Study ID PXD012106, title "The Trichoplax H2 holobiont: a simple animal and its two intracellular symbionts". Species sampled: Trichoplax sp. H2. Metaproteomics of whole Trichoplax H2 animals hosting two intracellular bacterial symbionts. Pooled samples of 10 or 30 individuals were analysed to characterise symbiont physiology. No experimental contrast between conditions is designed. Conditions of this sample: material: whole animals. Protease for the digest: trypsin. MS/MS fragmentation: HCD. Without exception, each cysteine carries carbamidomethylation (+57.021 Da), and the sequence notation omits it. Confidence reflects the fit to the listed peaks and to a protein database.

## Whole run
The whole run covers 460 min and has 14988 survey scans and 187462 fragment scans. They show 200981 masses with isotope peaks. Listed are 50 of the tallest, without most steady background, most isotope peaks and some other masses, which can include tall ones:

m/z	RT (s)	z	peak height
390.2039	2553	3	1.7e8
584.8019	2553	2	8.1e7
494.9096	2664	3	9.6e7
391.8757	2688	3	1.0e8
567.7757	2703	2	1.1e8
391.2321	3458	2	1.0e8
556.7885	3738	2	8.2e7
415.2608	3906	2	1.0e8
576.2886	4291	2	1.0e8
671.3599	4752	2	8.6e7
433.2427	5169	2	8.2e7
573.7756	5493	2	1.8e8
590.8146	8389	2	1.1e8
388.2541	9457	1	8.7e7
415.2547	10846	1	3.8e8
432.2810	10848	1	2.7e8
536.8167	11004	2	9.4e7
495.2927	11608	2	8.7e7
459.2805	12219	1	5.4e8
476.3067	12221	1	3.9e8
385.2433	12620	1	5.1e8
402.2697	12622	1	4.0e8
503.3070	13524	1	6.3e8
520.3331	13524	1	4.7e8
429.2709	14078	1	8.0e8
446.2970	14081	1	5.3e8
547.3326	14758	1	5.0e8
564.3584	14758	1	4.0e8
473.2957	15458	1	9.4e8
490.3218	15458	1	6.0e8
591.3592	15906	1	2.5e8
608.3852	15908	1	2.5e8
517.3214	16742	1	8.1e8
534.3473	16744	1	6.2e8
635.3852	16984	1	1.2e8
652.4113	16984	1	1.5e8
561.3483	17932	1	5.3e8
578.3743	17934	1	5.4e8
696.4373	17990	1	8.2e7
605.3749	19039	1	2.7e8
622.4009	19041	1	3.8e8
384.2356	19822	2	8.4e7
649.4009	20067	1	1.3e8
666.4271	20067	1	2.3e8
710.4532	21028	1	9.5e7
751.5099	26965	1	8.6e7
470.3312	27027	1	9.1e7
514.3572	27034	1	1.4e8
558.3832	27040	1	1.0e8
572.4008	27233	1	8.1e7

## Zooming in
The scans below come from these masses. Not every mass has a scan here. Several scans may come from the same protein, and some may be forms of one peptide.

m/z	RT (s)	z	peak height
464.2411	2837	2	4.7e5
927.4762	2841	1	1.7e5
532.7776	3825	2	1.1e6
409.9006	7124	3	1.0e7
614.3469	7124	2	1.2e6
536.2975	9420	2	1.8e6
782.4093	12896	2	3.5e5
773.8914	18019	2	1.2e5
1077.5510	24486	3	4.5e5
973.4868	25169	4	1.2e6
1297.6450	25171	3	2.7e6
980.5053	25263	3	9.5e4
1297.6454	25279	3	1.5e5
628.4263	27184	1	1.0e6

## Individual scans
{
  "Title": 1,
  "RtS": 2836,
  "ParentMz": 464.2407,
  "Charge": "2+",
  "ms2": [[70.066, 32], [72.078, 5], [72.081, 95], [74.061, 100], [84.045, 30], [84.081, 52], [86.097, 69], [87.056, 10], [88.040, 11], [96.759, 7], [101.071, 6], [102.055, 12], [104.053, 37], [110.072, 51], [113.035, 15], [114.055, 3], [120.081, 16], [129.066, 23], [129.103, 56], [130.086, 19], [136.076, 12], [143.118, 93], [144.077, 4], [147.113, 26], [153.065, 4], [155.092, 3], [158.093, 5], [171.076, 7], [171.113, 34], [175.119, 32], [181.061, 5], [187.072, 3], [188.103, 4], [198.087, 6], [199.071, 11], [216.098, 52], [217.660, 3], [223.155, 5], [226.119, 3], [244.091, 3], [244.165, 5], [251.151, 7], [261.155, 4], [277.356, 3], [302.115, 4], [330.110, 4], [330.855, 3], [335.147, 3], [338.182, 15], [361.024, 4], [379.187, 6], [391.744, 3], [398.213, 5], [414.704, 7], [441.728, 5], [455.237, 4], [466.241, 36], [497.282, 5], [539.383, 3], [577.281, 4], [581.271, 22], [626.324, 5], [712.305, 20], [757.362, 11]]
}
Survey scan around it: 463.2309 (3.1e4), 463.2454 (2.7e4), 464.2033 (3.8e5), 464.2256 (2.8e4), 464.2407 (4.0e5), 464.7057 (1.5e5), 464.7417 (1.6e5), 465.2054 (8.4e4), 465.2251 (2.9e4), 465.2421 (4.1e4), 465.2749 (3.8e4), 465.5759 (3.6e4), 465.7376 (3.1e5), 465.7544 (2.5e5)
Labelled peaks: y1 +K = 147.113; y2 +N = 261.155; y3 +H = 398.213; y4 +V = 497.282; y5 +E = 626.324; y6 +M = 757.362; y6²⁺ = 379.187; b2 +GL = 171.113; y1-H2O = 129.103; y1-NH3 = 130.086; a2 = 143.118; p-H2O²⁺ = 455.237; imm(V) = 72.081; imm(E-H2O) = 84.045; imm(K-NH3) = 84.081; imm(L/I) = 86.097; imm(N) = 87.056; imm(E) = 102.055; imm(M) = 104.053; imm(H) = 110.072
Shortlist:
* GLMEVHNK [99%]
Protein: Glucosamine-6-phosphate isomerase (TRIADDRAFT_33724, B3SD61, Trichoplax adhaerens)

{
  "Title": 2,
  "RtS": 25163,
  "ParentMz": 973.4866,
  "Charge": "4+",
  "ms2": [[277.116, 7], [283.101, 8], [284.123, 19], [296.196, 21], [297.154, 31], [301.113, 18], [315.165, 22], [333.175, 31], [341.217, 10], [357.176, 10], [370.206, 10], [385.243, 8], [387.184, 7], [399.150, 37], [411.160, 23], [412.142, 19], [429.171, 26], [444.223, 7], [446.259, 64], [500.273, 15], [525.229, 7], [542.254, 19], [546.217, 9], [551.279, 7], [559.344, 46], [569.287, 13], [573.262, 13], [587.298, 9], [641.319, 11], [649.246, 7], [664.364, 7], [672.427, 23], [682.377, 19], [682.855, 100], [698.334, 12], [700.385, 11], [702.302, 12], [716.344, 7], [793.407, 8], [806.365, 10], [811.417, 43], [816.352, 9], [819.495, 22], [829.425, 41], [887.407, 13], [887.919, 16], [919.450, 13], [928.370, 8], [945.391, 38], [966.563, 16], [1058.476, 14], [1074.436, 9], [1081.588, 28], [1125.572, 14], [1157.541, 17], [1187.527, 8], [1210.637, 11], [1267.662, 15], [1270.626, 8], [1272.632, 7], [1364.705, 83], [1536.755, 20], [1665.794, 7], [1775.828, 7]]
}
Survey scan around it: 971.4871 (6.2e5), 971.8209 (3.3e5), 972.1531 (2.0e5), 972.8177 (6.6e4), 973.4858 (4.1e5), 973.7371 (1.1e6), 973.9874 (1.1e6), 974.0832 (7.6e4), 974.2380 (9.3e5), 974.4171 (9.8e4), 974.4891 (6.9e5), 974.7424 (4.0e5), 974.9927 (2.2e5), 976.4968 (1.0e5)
Labelled peaks: y3 +EGK = 333.175; y4 +L = 446.259; y5 +I = 559.344; y6 +I = 672.427; y7 +F = 819.495; y8 +F = 966.563; y9 +D = 1081.588; y10 +E = 1210.637; y11 +G = 1267.662; y12 +P = 1364.705; y12²⁺ = 682.855; y14 +GD = 1536.755; b4 = 385.243; b5 +D = 500.273; b6 +S = 587.298; b7 +L = 700.385; b8 +E = 829.425; b11 +PAQ = 1125.572; b12 +F = 1272.632; y3-H2O = 315.165; y16-NH3 = 1775.828; b3-H2O = 296.196; b6-H2O = 569.287; b7-H2O = 682.377; b8-H2O = 811.417; int(FE) = 277.116; int(PGE) = 284.123; int(PAQ) = 297.154; int(QGD) = 301.113; int(VIQ) = 341.217; int(NEI) = 357.176; int(IQQ) = 370.206; int(TVAD) = 387.184; int(DPGE) = 399.150; int(QQGD) = 429.171; int(PAQF) = 444.223; int(PGEDF) = 546.217; int(PAQFE) = 573.262; int(PAQFEE) = 702.302
Shortlist:
* LTVADSLEPAQFEENEIVIQQGDPGEDFFIILEGK [99%]
Protein: cAMP-dependent protein kinase regulatory subunit (TRIADDRAFT_37279, B3RMG4, Trichoplax adhaerens)

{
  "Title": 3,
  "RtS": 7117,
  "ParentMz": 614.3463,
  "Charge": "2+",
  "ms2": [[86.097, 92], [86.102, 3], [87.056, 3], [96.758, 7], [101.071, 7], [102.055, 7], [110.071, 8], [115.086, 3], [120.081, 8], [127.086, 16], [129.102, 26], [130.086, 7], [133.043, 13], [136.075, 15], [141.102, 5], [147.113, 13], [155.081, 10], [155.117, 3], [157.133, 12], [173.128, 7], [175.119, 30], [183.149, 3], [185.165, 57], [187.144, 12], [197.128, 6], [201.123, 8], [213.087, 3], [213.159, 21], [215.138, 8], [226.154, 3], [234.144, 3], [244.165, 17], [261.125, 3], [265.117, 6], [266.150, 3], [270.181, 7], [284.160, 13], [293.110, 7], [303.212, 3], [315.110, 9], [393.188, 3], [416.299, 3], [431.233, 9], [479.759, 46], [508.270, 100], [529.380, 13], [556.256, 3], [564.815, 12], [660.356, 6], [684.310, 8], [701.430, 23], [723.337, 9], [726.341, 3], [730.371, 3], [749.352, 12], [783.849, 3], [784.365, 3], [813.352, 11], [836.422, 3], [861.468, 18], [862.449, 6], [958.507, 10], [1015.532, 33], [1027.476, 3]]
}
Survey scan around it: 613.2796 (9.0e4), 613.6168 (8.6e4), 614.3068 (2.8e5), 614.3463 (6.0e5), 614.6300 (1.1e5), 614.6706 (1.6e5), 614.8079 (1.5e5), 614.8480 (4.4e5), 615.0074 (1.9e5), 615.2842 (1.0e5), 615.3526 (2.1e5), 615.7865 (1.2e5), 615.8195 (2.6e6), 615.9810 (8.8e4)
Labelled peaks: y1 +R = 175.119; y2 +K = 303.212; y3 +L = 416.299; y4 +I = 529.380; y6 +GD = 701.430; y7²⁺ +C = 431.233; y8 +P = 958.507; y8²⁺ = 479.759; y9 +G = 1015.532; y9²⁺ = 508.270; y10²⁺ +L = 564.815; b2 +VL = 213.159; b3 +G = 270.181; a2 = 185.165; int(GP-CO) = 127.086; int(GP) = 155.081; int(GPC) = 315.110; imm(L/I) = 86.097; imm(C(cam)) = 133.043
Shortlist:
* VLGPCGDILKR [99%]
Protein: cAMP-dependent protein kinase regulatory subunit (TRIADDRAFT_37279, B3RMG4, Trichoplax adhaerens)

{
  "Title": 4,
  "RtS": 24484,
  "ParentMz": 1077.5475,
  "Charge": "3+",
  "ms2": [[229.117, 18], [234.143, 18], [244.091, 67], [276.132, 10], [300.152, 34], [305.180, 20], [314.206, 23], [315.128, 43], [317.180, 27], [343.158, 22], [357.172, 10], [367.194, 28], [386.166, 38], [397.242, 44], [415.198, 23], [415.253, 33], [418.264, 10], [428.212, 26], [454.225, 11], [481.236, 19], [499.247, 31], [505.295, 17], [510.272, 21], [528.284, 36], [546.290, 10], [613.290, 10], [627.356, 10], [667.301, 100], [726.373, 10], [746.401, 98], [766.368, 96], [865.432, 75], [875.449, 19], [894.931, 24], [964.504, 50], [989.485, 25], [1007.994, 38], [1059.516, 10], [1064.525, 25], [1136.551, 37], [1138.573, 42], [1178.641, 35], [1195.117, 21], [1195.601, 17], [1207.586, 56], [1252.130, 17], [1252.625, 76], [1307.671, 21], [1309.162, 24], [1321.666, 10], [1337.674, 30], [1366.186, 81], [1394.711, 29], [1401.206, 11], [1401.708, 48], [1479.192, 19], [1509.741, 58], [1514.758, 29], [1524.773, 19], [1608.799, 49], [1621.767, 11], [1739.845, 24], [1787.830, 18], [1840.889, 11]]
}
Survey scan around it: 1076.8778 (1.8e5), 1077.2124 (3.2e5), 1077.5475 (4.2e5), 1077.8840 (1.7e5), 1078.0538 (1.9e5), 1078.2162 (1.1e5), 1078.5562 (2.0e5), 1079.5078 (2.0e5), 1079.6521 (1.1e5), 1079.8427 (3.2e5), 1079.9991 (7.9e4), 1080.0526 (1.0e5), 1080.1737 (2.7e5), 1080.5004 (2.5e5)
Labelled peaks: y2 +SK = 234.143; y3 +A = 305.180; y4 +L = 418.264; y5 +S = 505.295; y8 +PGS = 746.401; y9 +E = 875.449; y10 +N = 989.485; y11 +F = 1136.551; y12 +A = 1207.586; y15 +GHI = 1514.758; y18 +GTD = 1787.830; y21²⁺ +GGI = 1007.994; y22²⁺ +L = 1064.525; y25²⁺ +DLF = 1252.130; y29²⁺ = 1401.206; b3 +AID = 300.152; b4 +Q = 428.212; b5 +A = 499.247; b7 +GG = 613.290; b8 +I = 726.373; b5-H2O = 481.236; int(DQA) = 315.128; int(GGID) = 343.158; int(IDQ) = 357.172; y25²⁺+i = 1252.625; y29²⁺+i = 1401.708
Shortlist:
* AIDQAGGIDLFLGGIGTDGHIAFNEPGSSLASK selected as M+2 [99%]
Protein: Glucosamine-6-phosphate isomerase (TRIADDRAFT_33724, B3SD61, Trichoplax adhaerens)

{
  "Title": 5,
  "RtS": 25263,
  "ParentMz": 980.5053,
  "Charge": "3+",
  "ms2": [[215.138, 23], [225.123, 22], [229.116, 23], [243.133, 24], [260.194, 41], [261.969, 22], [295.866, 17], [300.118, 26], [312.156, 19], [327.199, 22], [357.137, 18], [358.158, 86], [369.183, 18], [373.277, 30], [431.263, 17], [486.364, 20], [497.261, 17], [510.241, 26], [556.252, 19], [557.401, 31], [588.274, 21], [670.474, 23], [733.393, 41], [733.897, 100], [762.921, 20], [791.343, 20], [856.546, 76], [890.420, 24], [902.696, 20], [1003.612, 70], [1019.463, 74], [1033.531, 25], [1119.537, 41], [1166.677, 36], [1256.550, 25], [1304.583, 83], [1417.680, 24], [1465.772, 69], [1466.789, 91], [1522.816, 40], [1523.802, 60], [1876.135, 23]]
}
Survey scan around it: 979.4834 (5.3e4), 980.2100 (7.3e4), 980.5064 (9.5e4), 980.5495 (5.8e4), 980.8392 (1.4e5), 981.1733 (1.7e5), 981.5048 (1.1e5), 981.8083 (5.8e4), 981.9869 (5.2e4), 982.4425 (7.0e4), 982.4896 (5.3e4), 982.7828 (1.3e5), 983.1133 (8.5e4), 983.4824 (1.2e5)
Labelled peaks: y2 +LK = 260.194; y3 +L = 373.277; y4 +L = 486.364; y5 +A = 557.401; y6 +I = 670.474; y8 +GE = 856.546; y9 +F = 1003.612; y10 +Y = 1166.677; y13 +PSD = 1465.772; y13²⁺ = 733.393; y14 +G = 1522.816; b7 = 791.343; b8 +V = 890.420; b9 +E = 1019.463; b9²⁺ = 510.241; b11²⁺ +VG = 588.274; b12 +E = 1304.583; b13 +L = 1417.680; int(EL-CO) = 215.138; int(EL-H2O) = 225.123; int(VE) = 229.116; int(EL) = 243.133; int(PSD) = 300.118; int(GPSD) = 357.137
Shortlist:
* KPGDTEYVEVGELGPSDYFGEIALLLK [99%]
Protein: cAMP-dependent protein kinase regulatory subunit (TRIADDRAFT_37279, B3RMG4, Trichoplax adhaerens)

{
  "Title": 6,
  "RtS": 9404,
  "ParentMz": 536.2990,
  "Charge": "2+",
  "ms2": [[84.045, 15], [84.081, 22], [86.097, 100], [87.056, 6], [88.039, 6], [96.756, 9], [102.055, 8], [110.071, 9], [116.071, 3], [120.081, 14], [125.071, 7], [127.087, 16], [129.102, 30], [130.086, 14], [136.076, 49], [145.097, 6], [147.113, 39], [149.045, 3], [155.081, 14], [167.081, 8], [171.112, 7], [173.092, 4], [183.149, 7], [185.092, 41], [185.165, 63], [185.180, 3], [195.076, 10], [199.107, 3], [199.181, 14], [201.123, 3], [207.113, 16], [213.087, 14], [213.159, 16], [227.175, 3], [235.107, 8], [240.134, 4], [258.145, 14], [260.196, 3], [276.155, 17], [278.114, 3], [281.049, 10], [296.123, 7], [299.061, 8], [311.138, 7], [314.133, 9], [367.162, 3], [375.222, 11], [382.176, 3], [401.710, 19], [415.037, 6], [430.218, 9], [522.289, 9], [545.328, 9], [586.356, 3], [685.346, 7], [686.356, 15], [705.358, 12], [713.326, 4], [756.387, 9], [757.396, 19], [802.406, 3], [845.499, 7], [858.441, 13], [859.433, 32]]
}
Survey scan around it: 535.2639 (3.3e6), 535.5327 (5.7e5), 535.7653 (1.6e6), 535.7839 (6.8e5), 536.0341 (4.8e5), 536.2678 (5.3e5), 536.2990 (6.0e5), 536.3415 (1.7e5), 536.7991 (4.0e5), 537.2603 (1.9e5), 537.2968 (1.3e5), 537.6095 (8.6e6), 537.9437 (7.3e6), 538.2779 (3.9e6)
Against scan 3, this peptide measures about 156.09 Da lighter. Shared peaks include scan 3's b2. Shifted by that mass, divided by the ion's charge: scan 3's y2 to 147.113 (y1 here), y6 to 545.328 (y5 here), y8 to 802.406 (y7 here), y8²⁺ to 401.710 (y7²⁺ here), y9 to 859.433 (y8 here).
Labelled peaks: y1 +K = 147.113; y2 +L = 260.196; y5 +GDI = 545.328; y6 +C = 705.358; y7 +P = 802.406; y7²⁺ = 401.710; y8 +G = 859.433; y8²⁺ = 430.218; b2 +VL = 213.159; y1-H2O = 129.102; y1-NH3 = 130.086; a2 = 185.165; imm(K-NH3) = 84.081; imm(L/I) = 86.097; imm(D) = 88.039
Shortlist:
* VLGPCGDILK [99%]
Protein: cAMP-dependent protein kinase regulatory subunit (TRIADDRAFT_37279, B3RMG4, Trichoplax adhaerens)

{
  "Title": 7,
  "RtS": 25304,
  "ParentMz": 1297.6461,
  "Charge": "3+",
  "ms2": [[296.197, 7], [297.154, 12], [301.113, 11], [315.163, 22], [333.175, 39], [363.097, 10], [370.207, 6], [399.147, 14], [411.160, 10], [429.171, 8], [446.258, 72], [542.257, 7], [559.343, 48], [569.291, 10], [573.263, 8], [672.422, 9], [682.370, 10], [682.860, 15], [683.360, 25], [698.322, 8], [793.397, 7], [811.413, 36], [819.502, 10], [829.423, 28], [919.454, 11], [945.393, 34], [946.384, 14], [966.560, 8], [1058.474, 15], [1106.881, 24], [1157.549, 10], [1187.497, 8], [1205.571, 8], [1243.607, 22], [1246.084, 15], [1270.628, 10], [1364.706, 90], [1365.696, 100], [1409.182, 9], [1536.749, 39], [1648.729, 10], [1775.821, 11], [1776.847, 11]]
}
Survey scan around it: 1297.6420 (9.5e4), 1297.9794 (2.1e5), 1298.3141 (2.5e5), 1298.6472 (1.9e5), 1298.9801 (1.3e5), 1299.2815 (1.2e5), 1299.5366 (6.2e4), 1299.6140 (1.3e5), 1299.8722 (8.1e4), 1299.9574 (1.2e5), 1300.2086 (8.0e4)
The same neutral mass as scan 2, in a different charge state, but 2 min later. Shared peaks include scan 2's y4, y5, y6, y7, y8, y12, y12²⁺ and y14.
Labelled peaks: y3 +EGK = 333.175; y4 +L = 446.258; y5 +I = 559.343; y6 +I = 672.422; y7 +F = 819.502; y8 +F = 966.560; y12 = 1364.706; y12²⁺ = 682.860; y14 +GD = 1536.749; b8 = 829.423; y3-H2O = 315.163; y16-NH3 = 1775.821; b3-H2O = 296.197; b6-H2O = 569.291; b7-H2O = 682.370; b8-H2O = 811.413; int(PAQ) = 297.154; int(QGD) = 301.113; int(IQQ) = 370.207; int(DPGE) = 399.147; int(QQGD) = 429.171; int(PAQFE) = 573.263
Shortlist:
* LTVADSLEPAQFEENEIVIQQGDPGEDFFIILEGK [90%]
Protein: cAMP-dependent protein kinase regulatory subunit (TRIADDRAFT_37279, B3RMG4, Trichoplax adhaerens)

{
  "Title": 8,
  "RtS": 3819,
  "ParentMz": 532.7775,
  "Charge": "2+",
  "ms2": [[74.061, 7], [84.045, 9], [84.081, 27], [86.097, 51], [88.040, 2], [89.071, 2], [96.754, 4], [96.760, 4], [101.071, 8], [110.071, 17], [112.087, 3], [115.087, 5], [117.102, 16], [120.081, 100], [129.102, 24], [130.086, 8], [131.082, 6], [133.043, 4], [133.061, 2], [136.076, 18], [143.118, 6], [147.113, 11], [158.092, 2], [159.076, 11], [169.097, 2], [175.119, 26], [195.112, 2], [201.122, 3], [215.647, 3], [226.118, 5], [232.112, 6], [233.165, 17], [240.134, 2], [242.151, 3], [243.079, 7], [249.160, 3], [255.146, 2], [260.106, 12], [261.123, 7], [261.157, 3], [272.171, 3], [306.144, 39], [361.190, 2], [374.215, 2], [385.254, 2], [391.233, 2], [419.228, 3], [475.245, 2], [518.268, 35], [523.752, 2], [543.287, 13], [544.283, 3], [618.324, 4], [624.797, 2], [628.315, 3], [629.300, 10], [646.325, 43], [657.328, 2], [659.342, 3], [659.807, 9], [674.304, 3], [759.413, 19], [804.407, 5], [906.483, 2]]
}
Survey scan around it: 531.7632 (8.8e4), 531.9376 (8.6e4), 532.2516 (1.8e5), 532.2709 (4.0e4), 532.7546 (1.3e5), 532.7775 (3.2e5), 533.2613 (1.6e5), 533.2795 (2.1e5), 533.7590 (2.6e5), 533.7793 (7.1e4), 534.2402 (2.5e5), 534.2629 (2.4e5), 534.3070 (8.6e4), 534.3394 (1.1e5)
Labelled peaks: y1 +R = 175.119; y3 +QA = 374.215; y5 +GS = 518.268; y6 +Q = 646.325; y7 +I = 759.413; y8 +F = 906.483; b2 +TG = 159.076; b3 +F = 306.144; b4 +I = 419.228; y1-NH3 = 158.092; y6-H2O = 628.315; y6-NH3 = 629.300; a1 = 74.061; a2 = 131.082; a4 = 391.233; int(FI-CO) = 233.165; int(IQ) = 242.151; int(FI) = 261.157; imm(Q-NH3) = 84.045; imm(L/I) = 86.097; imm(Q) = 101.071; imm(R-NH3) = 112.087; imm(F) = 120.081
Shortlist:
* TGFIQGSQAR [99%]
Protein: Uncharacterized protein (TRIADDRAFT_25536, B3RXS1, Trichoplax adhaerens)

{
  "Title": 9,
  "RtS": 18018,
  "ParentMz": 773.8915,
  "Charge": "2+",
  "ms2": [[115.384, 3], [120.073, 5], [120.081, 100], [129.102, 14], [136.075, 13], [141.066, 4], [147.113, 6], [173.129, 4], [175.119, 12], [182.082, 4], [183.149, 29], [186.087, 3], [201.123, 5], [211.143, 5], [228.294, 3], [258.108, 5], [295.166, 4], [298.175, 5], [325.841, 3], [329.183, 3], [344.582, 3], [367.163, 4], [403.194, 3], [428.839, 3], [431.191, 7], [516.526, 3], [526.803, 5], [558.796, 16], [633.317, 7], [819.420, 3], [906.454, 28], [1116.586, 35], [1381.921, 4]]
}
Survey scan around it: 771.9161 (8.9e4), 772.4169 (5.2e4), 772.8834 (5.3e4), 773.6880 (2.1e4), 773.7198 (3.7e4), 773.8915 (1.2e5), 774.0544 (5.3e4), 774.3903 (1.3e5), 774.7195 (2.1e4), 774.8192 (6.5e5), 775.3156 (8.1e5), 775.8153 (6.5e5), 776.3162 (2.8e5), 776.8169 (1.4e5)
Labelled peaks: y1 +R = 175.119; y5 = 633.317; y7 +SV = 819.420; y8 +S = 906.454; y10 +PI = 1116.586; y10²⁺ = 558.796; b4 = 431.191; a4 = 403.194; int(IS-CO) = 173.129; int(PI-CO) = 183.149; int(IS) = 201.123; int(PI) = 211.143; int(PIS) = 298.175; imm(F) = 120.081
Shortlist:
* (-17.03)-QTAFPISSVSLEER [90%]
Protein: Uncharacterized protein (TRIADDRAFT_25536, B3RXS1, Trichoplax adhaerens)

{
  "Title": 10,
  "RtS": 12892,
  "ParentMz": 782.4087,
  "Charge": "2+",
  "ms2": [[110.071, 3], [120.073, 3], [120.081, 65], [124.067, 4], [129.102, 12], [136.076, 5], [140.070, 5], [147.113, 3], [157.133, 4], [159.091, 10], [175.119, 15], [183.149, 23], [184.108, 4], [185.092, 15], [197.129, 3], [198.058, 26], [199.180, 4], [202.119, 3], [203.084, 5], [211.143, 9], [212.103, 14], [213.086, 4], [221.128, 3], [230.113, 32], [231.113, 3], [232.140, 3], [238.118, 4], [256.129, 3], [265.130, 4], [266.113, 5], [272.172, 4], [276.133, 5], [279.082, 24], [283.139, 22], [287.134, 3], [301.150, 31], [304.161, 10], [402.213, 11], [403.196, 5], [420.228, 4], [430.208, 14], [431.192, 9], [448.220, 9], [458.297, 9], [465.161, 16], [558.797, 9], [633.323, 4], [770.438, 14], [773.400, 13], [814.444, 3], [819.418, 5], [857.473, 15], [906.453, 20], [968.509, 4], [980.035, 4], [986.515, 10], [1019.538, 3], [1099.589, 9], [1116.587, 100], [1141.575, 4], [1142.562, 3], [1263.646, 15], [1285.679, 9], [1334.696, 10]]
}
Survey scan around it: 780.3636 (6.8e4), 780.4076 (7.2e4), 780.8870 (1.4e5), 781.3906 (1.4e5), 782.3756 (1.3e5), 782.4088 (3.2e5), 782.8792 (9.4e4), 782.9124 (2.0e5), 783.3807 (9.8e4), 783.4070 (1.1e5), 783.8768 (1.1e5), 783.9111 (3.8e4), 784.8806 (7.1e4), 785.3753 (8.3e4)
Compared with scan 9, this peptide measures about 17.03 Da heavier. The peaks in common include scan 9's y1, y5, y7, y8, y10 and y10²⁺. Shifted by that mass: that scan's b4 to 448.220.
Labelled peaks: y1 +R = 175.119; y2 +E = 304.161; y5 +SLE = 633.323; y7 +SV = 819.418; y8 +S = 906.453; y9 +I = 1019.538; y10 +P = 1116.587; y10²⁺ = 558.797; y11 +F = 1263.646; y12 +A = 1334.696; b2 +QT = 230.113; b3 +A = 301.150; b4 +F = 448.220; y2-NH3 = 287.134; b2-H2O = 212.103; b2-NH3 = 213.086; b3-H2O = 283.139; b4-H2O = 430.208; b4-NH3 = 431.192; a2 = 202.119; p-H2O²⁺ = 773.400; int(PI-CO) = 183.149; int(PI) = 211.143; imm(F) = 120.081
Shortlist:
* QTAFPISSVSLEER [90%]
Protein: Uncharacterized protein (TRIADDRAFT_25536, B3RXS1, Trichoplax adhaerens)

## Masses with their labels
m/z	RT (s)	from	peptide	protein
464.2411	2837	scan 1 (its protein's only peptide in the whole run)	GLMEVHNK	Glucosamine-6-phosphate isomerase (B3SD61) (rests on one peptide)
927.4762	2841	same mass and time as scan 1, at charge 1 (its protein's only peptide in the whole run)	GLMEVHNK	Glucosamine-6-phosphate isomerase (B3SD61) (rests on one peptide)
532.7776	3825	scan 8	TGFIQGSQAR	Uncharacterized protein (B3RXS1)
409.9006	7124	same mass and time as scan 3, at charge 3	VLGPCGDILKR	cAMP-dependent protein kinase regulatory subunit (B3RMG4)
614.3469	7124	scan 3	VLGPCGDILKR	cAMP-dependent protein kinase regulatory subunit (B3RMG4)
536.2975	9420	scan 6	VLGPCGDILK	cAMP-dependent protein kinase regulatory subunit (B3RMG4)
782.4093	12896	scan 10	QTAFPISSVSLEER	Uncharacterized protein (B3RXS1)
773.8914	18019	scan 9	(-17.03)-QTAFPISSVSLEER	Uncharacterized protein (B3RXS1)
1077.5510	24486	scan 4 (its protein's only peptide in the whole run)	AIDQAGGIDLFLGGIGTDGHIAFNEPGSSLASK selected as M+2	Glucosamine-6-phosphate isomerase (B3SD61) (rests on one peptide)
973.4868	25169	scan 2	LTVADSLEPAQFEENEIVIQQGDPGEDFFIILEGK	cAMP-dependent protein kinase regulatory subunit (B3RMG4)
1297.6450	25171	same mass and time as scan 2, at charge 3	LTVADSLEPAQFEENEIVIQQGDPGEDFFIILEGK	cAMP-dependent protein kinase regulatory subunit (B3RMG4)
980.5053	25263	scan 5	KPGDTEYVEVGELGPSDYFGEIALLLK	cAMP-dependent protein kinase regulatory subunit (B3RMG4)
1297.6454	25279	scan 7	LTVADSLEPAQFEENEIVIQQGDPGEDFFIILEGK	cAMP-dependent protein kinase regulatory subunit (B3RMG4)
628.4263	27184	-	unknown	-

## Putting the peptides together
- Scans 1 and 4: 2 peptides of Glucosamine-6-phosphate isomerase (TRIADDRAFT_33724, B3SD61, Trichoplax adhaerens). These scans cover residues 125-157 and 259-266 of its 279 residues.
- Scans 2, 3, 5, 6 and 7: 4 peptides of cAMP-dependent protein kinase regulatory subunit (TRIADDRAFT_37279, B3RMG4, Trichoplax adhaerens). These scans cover residues 266-300, 307-333 and 359-369 of its 382 residues.
- Scans 8, 9 and 10: 2 peptides of Uncharacterized protein (TRIADDRAFT_25536, B3RXS1, Trichoplax adhaerens). These scans cover residues 21-30 and 109-122 of its 212 residues.